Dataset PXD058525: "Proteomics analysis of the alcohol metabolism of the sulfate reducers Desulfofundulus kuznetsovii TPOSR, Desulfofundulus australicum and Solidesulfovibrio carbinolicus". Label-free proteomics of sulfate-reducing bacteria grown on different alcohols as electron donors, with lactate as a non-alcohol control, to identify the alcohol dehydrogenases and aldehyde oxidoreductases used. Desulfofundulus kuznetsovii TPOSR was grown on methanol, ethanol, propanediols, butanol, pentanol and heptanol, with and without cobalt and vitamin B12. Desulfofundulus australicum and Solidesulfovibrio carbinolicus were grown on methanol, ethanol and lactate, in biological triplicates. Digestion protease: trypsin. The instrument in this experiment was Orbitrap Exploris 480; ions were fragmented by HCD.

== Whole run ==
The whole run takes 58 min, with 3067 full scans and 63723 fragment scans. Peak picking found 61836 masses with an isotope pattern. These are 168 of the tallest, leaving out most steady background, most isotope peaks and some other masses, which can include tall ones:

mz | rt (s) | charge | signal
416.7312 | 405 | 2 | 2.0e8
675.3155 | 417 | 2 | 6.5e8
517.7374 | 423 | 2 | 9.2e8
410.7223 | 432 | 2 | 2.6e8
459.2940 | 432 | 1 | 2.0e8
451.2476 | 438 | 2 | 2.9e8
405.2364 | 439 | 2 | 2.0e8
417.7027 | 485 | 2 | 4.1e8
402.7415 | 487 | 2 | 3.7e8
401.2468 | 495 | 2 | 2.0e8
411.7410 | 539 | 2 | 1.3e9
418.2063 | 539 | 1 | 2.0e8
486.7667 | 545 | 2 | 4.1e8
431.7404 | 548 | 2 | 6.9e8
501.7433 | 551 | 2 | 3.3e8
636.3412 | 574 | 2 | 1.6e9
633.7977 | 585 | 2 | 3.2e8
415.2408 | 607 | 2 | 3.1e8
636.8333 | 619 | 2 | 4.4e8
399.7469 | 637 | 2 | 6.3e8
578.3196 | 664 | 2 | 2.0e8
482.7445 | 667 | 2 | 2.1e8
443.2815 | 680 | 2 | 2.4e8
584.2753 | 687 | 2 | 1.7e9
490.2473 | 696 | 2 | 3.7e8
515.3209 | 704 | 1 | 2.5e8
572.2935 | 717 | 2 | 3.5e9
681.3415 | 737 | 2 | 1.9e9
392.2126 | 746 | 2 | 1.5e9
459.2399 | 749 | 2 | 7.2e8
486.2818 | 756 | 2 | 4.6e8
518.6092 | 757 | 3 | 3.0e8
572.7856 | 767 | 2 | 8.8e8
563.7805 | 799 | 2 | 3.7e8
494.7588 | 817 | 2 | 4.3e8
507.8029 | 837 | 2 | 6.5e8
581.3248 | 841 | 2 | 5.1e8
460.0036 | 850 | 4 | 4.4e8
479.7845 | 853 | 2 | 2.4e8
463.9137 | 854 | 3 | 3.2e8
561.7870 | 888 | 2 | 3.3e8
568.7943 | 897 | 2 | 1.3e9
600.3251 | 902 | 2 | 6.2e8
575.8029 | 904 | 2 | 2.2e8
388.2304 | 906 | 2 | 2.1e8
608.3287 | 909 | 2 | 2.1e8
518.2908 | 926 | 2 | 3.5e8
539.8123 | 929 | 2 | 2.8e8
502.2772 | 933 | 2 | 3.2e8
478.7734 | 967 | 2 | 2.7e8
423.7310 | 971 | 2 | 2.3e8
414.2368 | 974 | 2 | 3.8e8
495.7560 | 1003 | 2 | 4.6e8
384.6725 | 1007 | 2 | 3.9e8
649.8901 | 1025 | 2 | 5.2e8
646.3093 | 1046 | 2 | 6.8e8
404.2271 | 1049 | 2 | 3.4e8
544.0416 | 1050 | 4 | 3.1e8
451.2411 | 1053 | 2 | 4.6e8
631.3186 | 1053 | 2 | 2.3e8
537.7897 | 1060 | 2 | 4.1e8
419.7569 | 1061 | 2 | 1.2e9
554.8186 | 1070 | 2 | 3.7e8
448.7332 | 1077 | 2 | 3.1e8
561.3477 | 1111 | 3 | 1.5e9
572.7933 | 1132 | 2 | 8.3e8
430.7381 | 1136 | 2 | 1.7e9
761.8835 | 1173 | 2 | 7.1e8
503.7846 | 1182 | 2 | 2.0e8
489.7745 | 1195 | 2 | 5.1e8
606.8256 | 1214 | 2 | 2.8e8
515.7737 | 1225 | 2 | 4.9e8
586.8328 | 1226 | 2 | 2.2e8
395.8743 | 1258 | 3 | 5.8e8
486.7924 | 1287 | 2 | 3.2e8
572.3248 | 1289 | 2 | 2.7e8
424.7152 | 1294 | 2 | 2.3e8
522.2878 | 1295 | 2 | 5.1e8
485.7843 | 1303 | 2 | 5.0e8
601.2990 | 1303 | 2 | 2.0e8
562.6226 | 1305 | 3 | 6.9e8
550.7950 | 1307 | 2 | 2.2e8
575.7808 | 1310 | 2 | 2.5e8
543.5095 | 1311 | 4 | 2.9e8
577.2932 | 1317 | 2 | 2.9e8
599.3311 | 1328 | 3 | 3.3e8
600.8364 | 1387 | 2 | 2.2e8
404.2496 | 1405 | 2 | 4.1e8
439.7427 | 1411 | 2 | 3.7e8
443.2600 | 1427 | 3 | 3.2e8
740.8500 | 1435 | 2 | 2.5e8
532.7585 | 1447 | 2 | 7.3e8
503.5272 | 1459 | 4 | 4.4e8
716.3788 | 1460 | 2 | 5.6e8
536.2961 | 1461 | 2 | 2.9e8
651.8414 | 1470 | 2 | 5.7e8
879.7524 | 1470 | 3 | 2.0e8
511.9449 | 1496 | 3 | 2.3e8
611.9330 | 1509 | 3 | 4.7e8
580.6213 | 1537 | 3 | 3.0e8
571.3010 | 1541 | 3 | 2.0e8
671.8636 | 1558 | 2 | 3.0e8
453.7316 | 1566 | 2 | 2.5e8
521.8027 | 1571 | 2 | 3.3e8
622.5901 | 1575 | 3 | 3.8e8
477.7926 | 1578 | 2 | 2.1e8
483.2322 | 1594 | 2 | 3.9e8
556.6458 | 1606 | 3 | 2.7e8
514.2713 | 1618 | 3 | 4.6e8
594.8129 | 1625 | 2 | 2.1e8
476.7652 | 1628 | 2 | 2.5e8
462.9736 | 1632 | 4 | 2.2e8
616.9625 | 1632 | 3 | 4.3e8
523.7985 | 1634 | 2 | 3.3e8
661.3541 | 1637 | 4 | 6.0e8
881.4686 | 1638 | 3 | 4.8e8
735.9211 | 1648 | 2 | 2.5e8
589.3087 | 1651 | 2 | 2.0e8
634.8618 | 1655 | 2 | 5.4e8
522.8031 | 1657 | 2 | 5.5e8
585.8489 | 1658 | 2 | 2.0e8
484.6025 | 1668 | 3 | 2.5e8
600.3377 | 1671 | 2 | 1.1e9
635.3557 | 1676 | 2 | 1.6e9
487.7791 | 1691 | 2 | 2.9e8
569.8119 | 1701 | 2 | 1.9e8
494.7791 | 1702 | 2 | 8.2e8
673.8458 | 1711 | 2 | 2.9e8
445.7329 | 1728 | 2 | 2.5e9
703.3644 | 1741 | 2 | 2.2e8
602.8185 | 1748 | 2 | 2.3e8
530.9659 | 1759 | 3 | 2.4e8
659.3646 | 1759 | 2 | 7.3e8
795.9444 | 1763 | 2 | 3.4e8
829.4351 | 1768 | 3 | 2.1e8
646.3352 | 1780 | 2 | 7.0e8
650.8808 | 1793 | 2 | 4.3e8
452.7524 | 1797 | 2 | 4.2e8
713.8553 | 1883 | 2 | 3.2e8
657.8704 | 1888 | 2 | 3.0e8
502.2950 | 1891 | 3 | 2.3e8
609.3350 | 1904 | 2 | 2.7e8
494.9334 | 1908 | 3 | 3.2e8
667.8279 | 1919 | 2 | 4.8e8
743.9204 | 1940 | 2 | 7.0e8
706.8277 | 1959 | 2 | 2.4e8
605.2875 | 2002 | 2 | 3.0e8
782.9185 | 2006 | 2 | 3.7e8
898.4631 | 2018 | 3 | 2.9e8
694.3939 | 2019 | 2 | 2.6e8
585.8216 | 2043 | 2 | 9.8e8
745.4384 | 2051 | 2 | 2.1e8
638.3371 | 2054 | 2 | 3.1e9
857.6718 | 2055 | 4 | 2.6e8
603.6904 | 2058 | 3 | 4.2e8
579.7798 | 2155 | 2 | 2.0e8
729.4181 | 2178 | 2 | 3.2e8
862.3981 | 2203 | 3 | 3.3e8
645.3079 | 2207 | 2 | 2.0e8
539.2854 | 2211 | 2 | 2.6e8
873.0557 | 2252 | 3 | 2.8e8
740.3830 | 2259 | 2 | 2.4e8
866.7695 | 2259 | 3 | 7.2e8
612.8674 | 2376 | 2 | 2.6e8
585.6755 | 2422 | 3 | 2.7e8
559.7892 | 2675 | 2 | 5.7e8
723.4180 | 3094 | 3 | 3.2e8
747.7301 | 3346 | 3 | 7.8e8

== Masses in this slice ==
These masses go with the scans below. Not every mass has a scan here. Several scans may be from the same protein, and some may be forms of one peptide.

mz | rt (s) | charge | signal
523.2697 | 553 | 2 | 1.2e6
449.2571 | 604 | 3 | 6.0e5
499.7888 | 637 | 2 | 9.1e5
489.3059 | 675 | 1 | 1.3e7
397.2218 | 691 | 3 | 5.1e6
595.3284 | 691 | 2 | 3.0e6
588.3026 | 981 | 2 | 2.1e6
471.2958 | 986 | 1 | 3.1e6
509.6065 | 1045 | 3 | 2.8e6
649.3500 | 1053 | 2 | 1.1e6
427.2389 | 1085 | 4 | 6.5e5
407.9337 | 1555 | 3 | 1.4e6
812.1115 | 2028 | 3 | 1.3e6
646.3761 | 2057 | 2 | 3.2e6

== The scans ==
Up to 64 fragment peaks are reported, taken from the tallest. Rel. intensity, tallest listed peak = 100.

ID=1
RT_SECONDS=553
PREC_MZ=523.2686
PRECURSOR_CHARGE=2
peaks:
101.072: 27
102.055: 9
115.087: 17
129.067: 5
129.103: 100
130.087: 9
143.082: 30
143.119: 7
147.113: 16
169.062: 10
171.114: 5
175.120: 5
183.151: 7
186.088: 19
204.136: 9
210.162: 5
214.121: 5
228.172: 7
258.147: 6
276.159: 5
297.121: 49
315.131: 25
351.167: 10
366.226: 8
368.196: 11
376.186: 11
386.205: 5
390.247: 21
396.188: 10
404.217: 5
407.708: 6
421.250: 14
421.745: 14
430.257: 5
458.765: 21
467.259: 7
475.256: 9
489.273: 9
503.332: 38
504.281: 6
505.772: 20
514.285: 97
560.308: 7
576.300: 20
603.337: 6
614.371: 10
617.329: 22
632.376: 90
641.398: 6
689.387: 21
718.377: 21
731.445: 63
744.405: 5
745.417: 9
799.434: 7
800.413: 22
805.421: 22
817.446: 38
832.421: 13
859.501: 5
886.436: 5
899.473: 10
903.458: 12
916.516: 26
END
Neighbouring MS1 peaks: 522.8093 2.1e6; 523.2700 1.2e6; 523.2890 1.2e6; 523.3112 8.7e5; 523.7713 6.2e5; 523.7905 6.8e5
Ranked matches:
* AAANTGAIGDGK (near certain, 99%)
Protein: Transcriptional regulator (C3Y92_14745, A0A4P6HMG2, Solidesulfovibrio carbinolicus)
Peaks accounted for:
  115.087 a2
  129.103 y1-H2O
  130.087 y1-NH3
  143.082 b2
  147.113 y1
  204.136 y2
  214.121 b3
  376.186 y4
  407.708 y9-H2O 2+
  489.273 y5
  560.308 y6
  617.329 y7
  718.377 y8
  832.421 y9
  886.436 y10-NH3
  903.458 y10
Probable co-eluting peptide: KVQITAQEK, charge 2, m/z 522.81; its peaks: b2 228.172, y2 276.159, y3 404.217, y4 475.256, y5 576.300, b6 641.398, y6 689.387, y7 817.446, y8 916.516

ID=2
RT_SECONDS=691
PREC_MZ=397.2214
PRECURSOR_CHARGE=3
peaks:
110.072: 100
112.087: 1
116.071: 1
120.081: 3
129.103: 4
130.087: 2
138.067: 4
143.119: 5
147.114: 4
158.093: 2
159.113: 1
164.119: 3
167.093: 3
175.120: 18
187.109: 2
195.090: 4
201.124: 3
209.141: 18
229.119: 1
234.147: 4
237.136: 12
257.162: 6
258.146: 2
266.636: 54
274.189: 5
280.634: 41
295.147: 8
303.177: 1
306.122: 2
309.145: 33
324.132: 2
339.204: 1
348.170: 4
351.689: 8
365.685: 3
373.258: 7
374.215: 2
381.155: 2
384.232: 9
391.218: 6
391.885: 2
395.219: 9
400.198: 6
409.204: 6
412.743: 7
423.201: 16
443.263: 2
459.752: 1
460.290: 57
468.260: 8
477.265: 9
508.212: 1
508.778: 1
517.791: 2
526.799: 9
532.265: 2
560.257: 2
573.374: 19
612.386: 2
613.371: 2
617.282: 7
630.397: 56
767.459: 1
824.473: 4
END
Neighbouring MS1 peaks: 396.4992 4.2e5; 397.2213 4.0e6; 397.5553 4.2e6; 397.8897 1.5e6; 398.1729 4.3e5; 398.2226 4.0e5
Ranked matches:
* HVEGHGLSVVR (near certain, 99%)
Protein: Methionine aminopeptidase (map, A0A4V0YR36, Solidesulfovibrio carbinolicus)
Peaks accounted for:
  110.072 immonium H
  112.087 immonium R-NH3
  158.093 y1-NH3
  159.113 internal SV-CO
  167.093 internal GH-CO
  175.120 y1
  187.109 internal SV
  195.090 internal GH
  201.124 internal LS
  209.141 a2
  229.119 internal VE
  237.136 b2
  257.162 y2-NH3
  258.146 internal GLS
  274.189 y2
  280.634 b5 2+
  306.122 internal EGH-H2O
  309.145 b6 2+
  324.132 internal EGH
  348.170 b3-H2O
  365.685 b7 2+
  373.258 y3
  381.155 internal EGHG
  384.232 y7 2+
  391.218 precursor-H2O 3+
  400.198 b8-H2O 2+
  409.204 b8 2+
  412.743 y8 2+
  423.201 b4
  443.263 y4-NH3
  460.290 y4
  468.260 y9-H2O 2+
  477.265 y9 2+
  517.791 y10-H2O 2+
  526.799 y10 2+
  532.265 a5
  560.257 b5
  573.374 y5
  612.386 y6-H2O
  613.371 y6-NH3
  617.282 b6
  630.397 y6
  767.459 y7
  824.473 y8

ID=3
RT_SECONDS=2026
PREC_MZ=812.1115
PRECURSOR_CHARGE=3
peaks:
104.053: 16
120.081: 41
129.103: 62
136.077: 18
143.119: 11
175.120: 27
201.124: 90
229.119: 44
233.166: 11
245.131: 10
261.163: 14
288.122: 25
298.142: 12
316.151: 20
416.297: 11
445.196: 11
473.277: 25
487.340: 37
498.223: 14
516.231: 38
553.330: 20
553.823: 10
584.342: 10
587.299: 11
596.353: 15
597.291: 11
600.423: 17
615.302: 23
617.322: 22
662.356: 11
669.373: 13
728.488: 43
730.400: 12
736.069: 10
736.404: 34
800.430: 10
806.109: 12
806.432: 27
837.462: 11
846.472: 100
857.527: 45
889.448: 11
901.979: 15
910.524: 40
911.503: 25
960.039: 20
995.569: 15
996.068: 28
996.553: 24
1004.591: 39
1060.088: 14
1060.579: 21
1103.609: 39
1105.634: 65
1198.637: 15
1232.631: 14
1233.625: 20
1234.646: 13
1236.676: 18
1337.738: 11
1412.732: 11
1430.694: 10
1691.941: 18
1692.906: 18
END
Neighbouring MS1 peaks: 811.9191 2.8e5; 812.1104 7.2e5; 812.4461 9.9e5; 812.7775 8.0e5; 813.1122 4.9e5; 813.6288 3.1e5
Ranked matches:
* DLSEAVKPGVTTMTFEQLALKR (near certain, 99%)
Protein: Methionine aminopeptidase (map, A0A4V0YR36, Solidesulfovibrio carbinolicus)
Peaks accounted for:
  104.053 immonium M
  120.081 immonium F
  175.120 y1
  201.124 a2
  229.119 b2
  288.122 internal SEA
  298.142 b3-H2O
  316.151 b3
  416.297 y3
  445.196 b4
  487.340 y4
  498.223 b5-H2O
  516.231 b5
  553.330 y9 2+
  597.291 b6-H2O
  600.423 y5
  615.302 b6
  669.373 y11 2+
  728.488 y6
  736.069 y20 3+
  806.109 precursor-H2O 3+
  806.432 precursor-NH3 3+
  837.462 y15-H2O 2+
  846.472 y15 2+
  857.527 y7
  901.979 y16-NH3 2+
  910.524 y16 2+
  960.039 y17 2+
  995.569 y18 2+
  996.068 y18 2+ 13C
  996.553 b10
  1004.591 y8
  1060.088 y19 2+
  1103.609 y20 2+
  1105.634 y9
  1198.637 b12
  1236.676 y10
  1337.738 y11
  1412.732 b14-H2O
  1430.694 b14
  1691.941 y15

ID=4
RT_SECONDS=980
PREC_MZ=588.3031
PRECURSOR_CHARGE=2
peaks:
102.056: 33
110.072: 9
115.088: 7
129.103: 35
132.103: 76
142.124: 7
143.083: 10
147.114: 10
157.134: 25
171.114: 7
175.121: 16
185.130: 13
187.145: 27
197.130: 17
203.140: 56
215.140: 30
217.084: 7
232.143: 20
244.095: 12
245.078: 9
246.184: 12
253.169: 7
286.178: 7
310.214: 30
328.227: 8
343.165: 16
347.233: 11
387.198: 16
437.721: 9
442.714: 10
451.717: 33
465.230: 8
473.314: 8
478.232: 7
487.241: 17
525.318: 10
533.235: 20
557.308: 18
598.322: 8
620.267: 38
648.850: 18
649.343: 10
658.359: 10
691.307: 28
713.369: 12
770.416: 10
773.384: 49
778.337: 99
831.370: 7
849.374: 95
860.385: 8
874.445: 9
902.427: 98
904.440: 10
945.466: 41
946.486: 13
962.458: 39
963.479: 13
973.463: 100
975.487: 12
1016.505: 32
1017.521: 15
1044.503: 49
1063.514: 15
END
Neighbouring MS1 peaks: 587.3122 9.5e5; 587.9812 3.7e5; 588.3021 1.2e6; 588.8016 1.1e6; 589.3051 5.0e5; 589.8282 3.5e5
Ranked matches:
* IRTGETDEAAI (near certain, 99%)
Protein: Transcriptional regulator (C3Y92_14745, A0A4P6HMG2, Solidesulfovibrio carbinolicus)
Peaks accounted for:
  102.056 immonium E
  132.103 y1
  185.130 y2-H2O
  203.140 y2
  253.169 b2-NH3
  387.198 b7 2+
  442.714 b8-H2O 2+
  451.717 b8 2+
  478.232 b9-H2O 2+
  487.241 b9 2+
  557.308 b5
  658.359 b6
  773.384 b7
  902.427 b8
  945.466 a9
  973.463 b9
  1016.505 a10
  1044.503 b10

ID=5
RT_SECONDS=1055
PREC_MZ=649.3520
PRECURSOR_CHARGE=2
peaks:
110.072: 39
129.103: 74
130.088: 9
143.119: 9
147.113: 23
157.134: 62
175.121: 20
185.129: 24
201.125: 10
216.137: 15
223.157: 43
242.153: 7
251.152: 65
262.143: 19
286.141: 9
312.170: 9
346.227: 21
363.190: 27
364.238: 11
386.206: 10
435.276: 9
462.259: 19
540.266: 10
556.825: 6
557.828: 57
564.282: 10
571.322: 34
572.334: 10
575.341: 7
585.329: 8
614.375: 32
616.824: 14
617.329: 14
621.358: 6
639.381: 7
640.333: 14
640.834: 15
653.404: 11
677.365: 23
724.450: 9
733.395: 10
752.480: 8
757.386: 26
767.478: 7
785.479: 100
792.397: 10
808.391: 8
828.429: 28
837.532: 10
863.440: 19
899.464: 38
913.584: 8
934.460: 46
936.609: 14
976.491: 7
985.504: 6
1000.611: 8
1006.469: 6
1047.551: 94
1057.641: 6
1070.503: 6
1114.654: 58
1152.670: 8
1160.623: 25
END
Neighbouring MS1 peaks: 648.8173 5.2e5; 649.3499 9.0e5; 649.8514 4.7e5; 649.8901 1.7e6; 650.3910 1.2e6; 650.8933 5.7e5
Ranked matches:
* HLLAADIGGTSSR (near certain, 99%)
Protein: Glucokinase (C3Y92_15515, A0A4P6I3S7, Solidesulfovibrio carbinolicus)
Peaks accounted for:
  110.072 immonium H
  175.121 y1
  223.157 a2
  251.152 b2
  286.141 internal DIG
  346.227 b3-H2O
  364.238 b3
  435.276 b4
  564.282 y6
  640.834 precursor-NH3 2+
  677.365 y7
  792.397 y8
  863.440 y9
  934.460 y10
  1047.551 y11
  1160.623 y12
Probable co-eluting peptide: ALGGSKPLIVTDK, charge 2, m/z 649.89; its peaks: y1 147.113, b2 185.129, b3 242.153, y2 262.143, y3 363.190, b5 386.206, y4 462.259, b9 837.532, y8 913.584, y9 1000.611, y10 1057.641, y11 1114.654, b12 1152.670

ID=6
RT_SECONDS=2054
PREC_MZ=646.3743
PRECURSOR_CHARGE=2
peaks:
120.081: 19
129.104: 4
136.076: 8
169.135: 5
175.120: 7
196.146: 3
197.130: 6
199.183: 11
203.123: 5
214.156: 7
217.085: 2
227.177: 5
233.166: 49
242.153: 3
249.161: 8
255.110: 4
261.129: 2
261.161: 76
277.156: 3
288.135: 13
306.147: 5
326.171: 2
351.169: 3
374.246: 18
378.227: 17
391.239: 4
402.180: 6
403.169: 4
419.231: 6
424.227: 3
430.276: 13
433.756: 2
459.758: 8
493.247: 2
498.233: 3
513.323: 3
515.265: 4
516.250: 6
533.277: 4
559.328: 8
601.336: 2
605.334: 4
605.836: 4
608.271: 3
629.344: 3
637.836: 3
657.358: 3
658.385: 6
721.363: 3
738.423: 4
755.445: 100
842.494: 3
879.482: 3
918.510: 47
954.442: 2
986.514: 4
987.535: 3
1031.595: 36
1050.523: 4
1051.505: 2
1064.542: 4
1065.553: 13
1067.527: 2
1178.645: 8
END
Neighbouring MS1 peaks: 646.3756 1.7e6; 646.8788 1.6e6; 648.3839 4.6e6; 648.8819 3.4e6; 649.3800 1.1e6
Ranked matches:
* IFIYPVEGVVR (very likely, 90%)
Protein: Transcriptional regulator (C3Y92_14745, A0A4P6HMG2, Solidesulfovibrio carbinolicus)
Peaks accounted for:
  120.081 immonium F
  136.076 immonium Y
  169.135 internal PV-CO
  175.120 y1
  197.130 internal PV
  233.166 a2
  249.161 internal IY-CO
  261.161 b2
  277.156 internal IY
  326.171 internal PVE
  374.246 b3
  378.227 y7 2+
  424.227 internal FIY
  430.276 y4
  459.758 y8 2+
  559.328 y5
  738.423 y7-NH3
  755.445 y7
  918.510 y8
  1031.595 y9
Probable co-eluting peptide: QITDLLDAAGM[Oxidation]K, charge 2, m/z 646.33; its peaks: b2 242.153, y3 351.169, y5 493.247, y6 608.271, y7 721.363, y10 1050.523

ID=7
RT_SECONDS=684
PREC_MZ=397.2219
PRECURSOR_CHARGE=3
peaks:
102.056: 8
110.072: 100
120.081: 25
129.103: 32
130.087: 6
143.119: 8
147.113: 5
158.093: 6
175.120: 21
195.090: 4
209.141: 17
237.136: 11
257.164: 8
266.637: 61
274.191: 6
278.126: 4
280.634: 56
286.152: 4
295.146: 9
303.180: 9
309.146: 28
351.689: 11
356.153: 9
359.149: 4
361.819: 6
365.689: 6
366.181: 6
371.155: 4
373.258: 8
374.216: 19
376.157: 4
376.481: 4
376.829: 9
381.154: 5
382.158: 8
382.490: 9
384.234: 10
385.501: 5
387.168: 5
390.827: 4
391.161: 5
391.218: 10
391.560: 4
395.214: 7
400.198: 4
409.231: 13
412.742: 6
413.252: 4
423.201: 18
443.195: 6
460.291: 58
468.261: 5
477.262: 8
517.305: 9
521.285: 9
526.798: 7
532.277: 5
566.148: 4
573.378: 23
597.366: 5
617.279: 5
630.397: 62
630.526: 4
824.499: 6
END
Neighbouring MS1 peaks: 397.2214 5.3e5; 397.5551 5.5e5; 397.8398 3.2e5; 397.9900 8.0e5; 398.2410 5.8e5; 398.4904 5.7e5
Same precursor as scan 2 and at about the same time. Recurring here: scan 2's y3, y4, y5, y6, y7 2+, y8 2+, y9 2+ and y10 2+.
Ranked matches:
* HVEGHGLSVVR (near certain, 99%)
Protein: Methionine aminopeptidase (map, A0A4V0YR36, Solidesulfovibrio carbinolicus)
Peaks accounted for:
  102.056 immonium E
  110.072 immonium H
  158.093 y1-NH3
  175.120 y1
  195.090 internal GH
  209.141 a2
  237.136 b2
  257.164 y2-NH3
  274.191 y2
  280.634 b5 2+
  309.146 b6 2+
  365.689 b7 2+
  366.181 b3
  373.258 y3
  381.154 internal EGHG
  384.234 y7 2+
  391.218 precursor-H2O 3+
  400.198 b8-H2O 2+
  412.742 y8 2+
  423.201 b4
  460.291 y4
  468.261 y9-H2O 2+
  477.262 y9 2+
  526.798 y10 2+
  573.378 y5
  617.279 b6
  630.397 y6

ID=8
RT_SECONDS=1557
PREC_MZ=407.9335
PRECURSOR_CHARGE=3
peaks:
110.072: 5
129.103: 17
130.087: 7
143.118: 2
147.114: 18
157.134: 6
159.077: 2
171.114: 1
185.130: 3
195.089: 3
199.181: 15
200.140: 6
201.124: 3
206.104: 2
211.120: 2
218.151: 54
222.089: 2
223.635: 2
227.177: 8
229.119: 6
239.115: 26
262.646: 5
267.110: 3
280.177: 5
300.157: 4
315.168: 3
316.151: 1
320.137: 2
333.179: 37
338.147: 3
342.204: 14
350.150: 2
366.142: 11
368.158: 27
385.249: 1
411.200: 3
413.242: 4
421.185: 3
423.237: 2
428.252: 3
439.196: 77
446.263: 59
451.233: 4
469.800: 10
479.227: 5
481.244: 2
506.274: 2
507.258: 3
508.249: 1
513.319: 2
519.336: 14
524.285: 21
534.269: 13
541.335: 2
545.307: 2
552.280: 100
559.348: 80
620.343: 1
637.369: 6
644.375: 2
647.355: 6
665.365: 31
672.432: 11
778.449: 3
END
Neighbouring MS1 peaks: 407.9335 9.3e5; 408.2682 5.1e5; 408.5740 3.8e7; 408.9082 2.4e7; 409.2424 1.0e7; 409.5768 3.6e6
Ranked matches:
* ALVGLVRPLGAR (very likely, 90%)
Protein: Thiamine-phosphate synthase (thiE, A0A4P6HK27, Solidesulfovibrio carbinolicus)
Peaks accounted for:
  157.134 a2
  185.130 b2
  469.800 y9 2+
  513.319 y5
  519.336 y10 2+
Probable co-eluting peptide: THEALILLDAK, charge 3, m/z 408.57; its peaks: y1 147.114, y2 218.151, b2 239.115, y3 333.179, b3 368.158, b4 439.196, y4 446.263, b5 552.280, y5 559.348, b6 665.365, y6 672.432, b7 778.449

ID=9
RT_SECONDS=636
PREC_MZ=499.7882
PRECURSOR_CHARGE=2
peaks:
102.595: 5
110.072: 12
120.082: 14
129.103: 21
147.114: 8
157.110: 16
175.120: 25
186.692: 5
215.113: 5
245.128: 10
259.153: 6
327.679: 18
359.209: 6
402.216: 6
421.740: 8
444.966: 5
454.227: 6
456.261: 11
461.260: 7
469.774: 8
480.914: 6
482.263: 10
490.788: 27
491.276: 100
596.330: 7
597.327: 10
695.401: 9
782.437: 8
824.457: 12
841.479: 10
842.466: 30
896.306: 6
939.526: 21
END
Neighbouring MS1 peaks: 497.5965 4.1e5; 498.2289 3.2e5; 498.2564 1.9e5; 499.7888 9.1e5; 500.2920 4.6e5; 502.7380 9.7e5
Ranked matches:
* RFVGHGIGR (near certain, 99%)
Protein: Methionine aminopeptidase (map, A0A4V0YR36, Solidesulfovibrio carbinolicus)
Peaks accounted for:
  110.072 immonium H
  120.082 immonium F
  157.110 y1-H2O
  175.120 y1
  215.113 y2-NH3
  327.679 b6 2+
  421.740 y8 2+
  490.788 precursor-H2O 2+
  491.276 precursor-NH3 2+
  596.330 y6
  597.327 b5
  695.401 y7
  824.457 b8
  842.466 y8

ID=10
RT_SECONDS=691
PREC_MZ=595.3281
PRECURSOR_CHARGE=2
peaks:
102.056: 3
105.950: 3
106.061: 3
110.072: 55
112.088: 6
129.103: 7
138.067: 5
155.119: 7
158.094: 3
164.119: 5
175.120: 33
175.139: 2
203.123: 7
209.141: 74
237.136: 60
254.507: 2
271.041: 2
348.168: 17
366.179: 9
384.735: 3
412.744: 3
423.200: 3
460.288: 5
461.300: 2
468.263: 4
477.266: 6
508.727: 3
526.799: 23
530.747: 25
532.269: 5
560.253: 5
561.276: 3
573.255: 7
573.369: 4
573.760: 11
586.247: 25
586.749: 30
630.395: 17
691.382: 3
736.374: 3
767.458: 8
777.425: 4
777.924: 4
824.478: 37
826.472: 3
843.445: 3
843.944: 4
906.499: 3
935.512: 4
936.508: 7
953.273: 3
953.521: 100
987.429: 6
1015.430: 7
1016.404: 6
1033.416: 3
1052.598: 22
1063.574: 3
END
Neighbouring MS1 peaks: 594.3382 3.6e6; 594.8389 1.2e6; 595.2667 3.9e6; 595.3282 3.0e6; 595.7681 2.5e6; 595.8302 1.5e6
Same neutral mass as scan 2, at another charge and at about the same time. Shared peaks include scan 2's y4, y5, y6, y7, y8, y8 2+, y9 2+ and y10 2+.
Ranked matches:
* HVEGHGLSVVR (near certain, 99%)
Protein: Methionine aminopeptidase (map, A0A4V0YR36, Solidesulfovibrio carbinolicus)
Peaks accounted for:
  102.056 immonium E
  110.072 immonium H
  112.088 immonium R-NH3
  158.094 y1-NH3
  175.120 y1
  209.141 a2
  237.136 b2
  348.168 b3-H2O
  366.179 b3
  412.744 y8 2+
  423.200 b4
  460.288 y4
  468.263 y9-H2O 2+
  477.266 y9 2+
  526.799 y10 2+
  532.269 a5
  560.253 b5
  573.369 y5
  630.395 y6
  767.458 y7
  824.478 y8
  935.512 y9-H2O
  936.508 y9-NH3
  953.521 y9
  1052.598 y10

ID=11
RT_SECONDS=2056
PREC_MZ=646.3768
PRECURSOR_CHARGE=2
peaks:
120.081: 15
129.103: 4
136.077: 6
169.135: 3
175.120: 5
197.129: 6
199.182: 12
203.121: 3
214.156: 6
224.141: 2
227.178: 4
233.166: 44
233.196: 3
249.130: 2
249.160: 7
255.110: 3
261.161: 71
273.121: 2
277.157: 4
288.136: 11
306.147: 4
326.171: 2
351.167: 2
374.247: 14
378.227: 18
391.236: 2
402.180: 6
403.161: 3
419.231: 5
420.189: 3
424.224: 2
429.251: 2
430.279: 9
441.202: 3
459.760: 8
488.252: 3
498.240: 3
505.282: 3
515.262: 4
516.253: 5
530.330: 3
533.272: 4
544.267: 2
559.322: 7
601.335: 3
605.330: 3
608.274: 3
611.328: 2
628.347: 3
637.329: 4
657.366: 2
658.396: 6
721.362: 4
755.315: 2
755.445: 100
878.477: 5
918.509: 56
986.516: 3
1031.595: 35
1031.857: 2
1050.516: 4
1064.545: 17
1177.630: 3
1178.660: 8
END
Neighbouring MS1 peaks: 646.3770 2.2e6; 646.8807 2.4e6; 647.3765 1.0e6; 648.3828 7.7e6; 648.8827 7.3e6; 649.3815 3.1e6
Same precursor as scan 6 and at about the same time. Shared peaks include that scan's y1, y4, y5, y7, y7 2+, y8, y8 2+ and y9.
Ranked matches:
* IFIYPVEGVVR (near certain, 99%)
Protein: Transcriptional regulator (C3Y92_14745, A0A4P6HMG2, Solidesulfovibrio carbinolicus)
Peaks accounted for:
  120.081 immonium F
  136.077 immonium Y
  169.135 internal PV-CO
  175.120 y1
  197.129 internal PV
  233.166 a2
  249.160 internal IY-CO
  261.161 b2
  277.157 internal IY
  326.171 internal PVE
  374.247 b3
  378.227 y7 2+
  424.224 internal FIY
  430.279 y4
  459.760 y8 2+
  559.322 y5
  658.396 y6
  755.445 y7
  918.509 y8
  1031.595 y9
  1178.660 y10
Probable co-eluting peptide: ILGESNFELLR, charge 2, m/z 645.86; its peaks: b2 227.178, y4 530.330, y7 878.477, y9 1064.545, y10 1177.630

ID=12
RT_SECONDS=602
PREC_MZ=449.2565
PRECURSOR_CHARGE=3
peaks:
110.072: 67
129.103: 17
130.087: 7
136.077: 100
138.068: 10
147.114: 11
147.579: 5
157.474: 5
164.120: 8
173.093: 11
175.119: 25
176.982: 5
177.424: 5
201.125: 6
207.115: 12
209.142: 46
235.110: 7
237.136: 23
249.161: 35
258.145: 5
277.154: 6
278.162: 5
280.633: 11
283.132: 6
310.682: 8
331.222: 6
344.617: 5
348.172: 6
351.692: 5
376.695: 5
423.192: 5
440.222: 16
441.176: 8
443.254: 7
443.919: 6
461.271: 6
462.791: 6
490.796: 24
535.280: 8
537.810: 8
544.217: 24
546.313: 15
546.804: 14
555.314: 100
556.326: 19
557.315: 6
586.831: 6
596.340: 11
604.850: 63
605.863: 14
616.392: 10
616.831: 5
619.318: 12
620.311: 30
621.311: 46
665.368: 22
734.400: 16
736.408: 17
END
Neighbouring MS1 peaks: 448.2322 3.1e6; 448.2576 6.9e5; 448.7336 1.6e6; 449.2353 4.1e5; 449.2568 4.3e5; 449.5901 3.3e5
Compared with scan 7, the neutral mass is about 156.10 Da heavier. Recurring here: scan 7's b2, b5 2+ and y1. Shifted by that mass, divided by the ion's charge: scan 7's y4 to 616.392 (y5 here), y8 2+ to 490.796 (y9 2+ here), y9 2+ to 555.314 (y10 2+ here), y10 2+ to 604.850 (y11 2+ here).
Ranked matches:
* HVEGHGLSVVRR (near certain, 99%)
Protein: Methionine aminopeptidase (map, A0A4V0YR36, Solidesulfovibrio carbinolicus)
Peaks accounted for:
  110.072 immonium H
  175.119 y1
  201.125 internal LS
  209.142 a2
  237.136 b2
  258.145 internal GLS
  280.633 b5 2+
  331.222 y2
  348.172 b3-H2O
  443.254 precursor-H2O 3+
  490.796 y9 2+
  546.313 y10-H2O 2+
  546.804 y10-NH3 2+
  555.314 y10 2+
  596.340 y11-NH3 2+
  604.850 y11 2+
  616.392 y5

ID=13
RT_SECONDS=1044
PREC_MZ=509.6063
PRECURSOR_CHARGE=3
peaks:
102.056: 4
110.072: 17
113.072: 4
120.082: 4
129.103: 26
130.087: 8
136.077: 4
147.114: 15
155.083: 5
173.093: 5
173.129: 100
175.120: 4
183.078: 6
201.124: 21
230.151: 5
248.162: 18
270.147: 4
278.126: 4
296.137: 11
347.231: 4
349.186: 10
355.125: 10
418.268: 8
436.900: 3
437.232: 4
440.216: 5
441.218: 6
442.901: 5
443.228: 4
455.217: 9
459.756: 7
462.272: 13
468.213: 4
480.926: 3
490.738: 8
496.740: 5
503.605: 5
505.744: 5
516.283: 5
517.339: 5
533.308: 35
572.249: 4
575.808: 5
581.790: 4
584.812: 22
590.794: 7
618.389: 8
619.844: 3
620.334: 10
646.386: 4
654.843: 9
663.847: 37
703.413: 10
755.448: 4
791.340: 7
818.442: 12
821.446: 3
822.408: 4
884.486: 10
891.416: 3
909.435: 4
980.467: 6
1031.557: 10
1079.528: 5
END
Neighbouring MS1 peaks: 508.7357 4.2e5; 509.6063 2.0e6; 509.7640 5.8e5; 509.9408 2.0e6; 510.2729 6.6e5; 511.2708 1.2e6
Ranked matches:
* SLSAHFEHTVAVTK (near certain, 99%)
Protein: Methionine aminopeptidase (map, A0A4V0YR36, Solidesulfovibrio carbinolicus)
Peaks accounted for:
  102.056 immonium E
  110.072 immonium H
  120.082 immonium F
  129.103 y1-H2O
  130.087 y1-NH3
  147.114 y1
  173.129 a2
  201.124 b2
  230.151 y2-H2O
  248.162 y2
  270.147 b3-H2O
  278.126 internal SAH-H2O
  296.137 internal SAH
  347.231 y3
  418.268 y4
  442.901 y12 3+
  455.217 b8 2+
  496.740 b9-H2O 2+
  503.605 precursor-H2O 3+
  505.744 b9 2+
  516.283 y9 2+
  517.339 y5
  575.808 y10-H2O 2+
  581.790 b11-H2O 2+
  584.812 y10 2+
  590.794 b11 2+
  618.389 y6
  620.334 y11 2+
  654.843 y12-H2O 2+
  663.847 y12 2+
  755.448 y7
  884.486 y8
  891.416 b8-H2O
  909.435 b8
  1031.557 y9
Probable co-eluting peptide: EADGLALSSR, charge 2, m/z 509.76; its peaks: y1 175.120, y3 349.186, y4 462.272, y5 533.308, y7 703.413, y8 818.442

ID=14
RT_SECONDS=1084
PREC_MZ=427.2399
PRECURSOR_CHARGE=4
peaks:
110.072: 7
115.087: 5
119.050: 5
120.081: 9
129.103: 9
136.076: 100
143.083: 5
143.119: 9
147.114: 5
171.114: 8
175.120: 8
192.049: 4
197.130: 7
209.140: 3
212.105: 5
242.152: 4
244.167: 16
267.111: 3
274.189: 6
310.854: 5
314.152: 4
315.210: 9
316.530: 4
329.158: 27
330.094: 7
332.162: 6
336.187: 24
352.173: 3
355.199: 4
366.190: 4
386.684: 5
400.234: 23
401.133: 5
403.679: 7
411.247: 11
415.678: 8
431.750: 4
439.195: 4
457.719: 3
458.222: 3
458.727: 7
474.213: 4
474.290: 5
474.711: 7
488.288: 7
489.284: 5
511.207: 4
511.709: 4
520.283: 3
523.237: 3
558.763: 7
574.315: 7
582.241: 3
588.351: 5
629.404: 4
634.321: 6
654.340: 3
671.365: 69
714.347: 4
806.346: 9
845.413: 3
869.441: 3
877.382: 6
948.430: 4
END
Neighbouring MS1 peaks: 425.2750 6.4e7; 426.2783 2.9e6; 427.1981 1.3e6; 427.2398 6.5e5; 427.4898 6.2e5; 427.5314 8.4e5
Ranked matches:
* KLHEKPEIPNFEPK (very likely, 90%)
Protein: Methionine aminopeptidase (map, A0A4V0YR36, Solidesulfovibrio carbinolicus)
Peaks accounted for:
  110.072 immonium H
  120.081 immonium F
  129.103 y1-H2O
  147.114 y1
  244.167 y2
  355.199 y3-H2O
  366.190 y6 2+
  431.750 b7 2+
  488.288 b8 2+
  520.283 y4
  634.321 y5
  714.347 y6-NH3

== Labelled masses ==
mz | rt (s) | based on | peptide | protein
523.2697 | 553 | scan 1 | AAANTGAIGDGK | Transcriptional regulator (A0A4P6HMG2)
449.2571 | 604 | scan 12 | HVEGHGLSVVRR | map
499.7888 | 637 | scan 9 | RFVGHGIGR | map
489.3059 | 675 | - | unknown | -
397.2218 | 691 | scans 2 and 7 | HVEGHGLSVVR | map
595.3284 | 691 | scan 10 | HVEGHGLSVVR | map
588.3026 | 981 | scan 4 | IRTGETDEAAI | Transcriptional regulator (A0A4P6HMG2)
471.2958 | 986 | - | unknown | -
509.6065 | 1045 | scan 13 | SLSAHFEHTVAVTK | map
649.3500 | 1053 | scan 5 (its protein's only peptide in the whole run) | HLLAADIGGTSSR | Glucokinase (A0A4P6I3S7) (rests on one peptide)
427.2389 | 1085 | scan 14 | KLHEKPEIPNFEPK | map
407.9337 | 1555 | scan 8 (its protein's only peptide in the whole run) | ALVGLVRPLGAR | thiE (rests on one peptide)
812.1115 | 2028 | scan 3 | DLSEAVKPGVTTMTFEQLALKR | map
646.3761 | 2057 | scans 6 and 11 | IFIYPVEGVVR | Transcriptional regulator (A0A4P6HMG2)

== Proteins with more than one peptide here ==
- Scans 1, 4, 6 and 11: 3 peptides of Transcriptional regulator (C3Y92_14745, A0A4P6HMG2, Solidesulfovibrio carbinolicus). These scans cover residues 79-112 of its 112 residues.
- Scans 2, 3, 7, 9, 10, 12, 13 and 14: 6 peptides of Methionine aminopeptidase (map, A0A4V0YR36, Solidesulfovibrio carbinolicus). These scans cover residues 31-52, 158-191 and 232-245 of its 255 residues.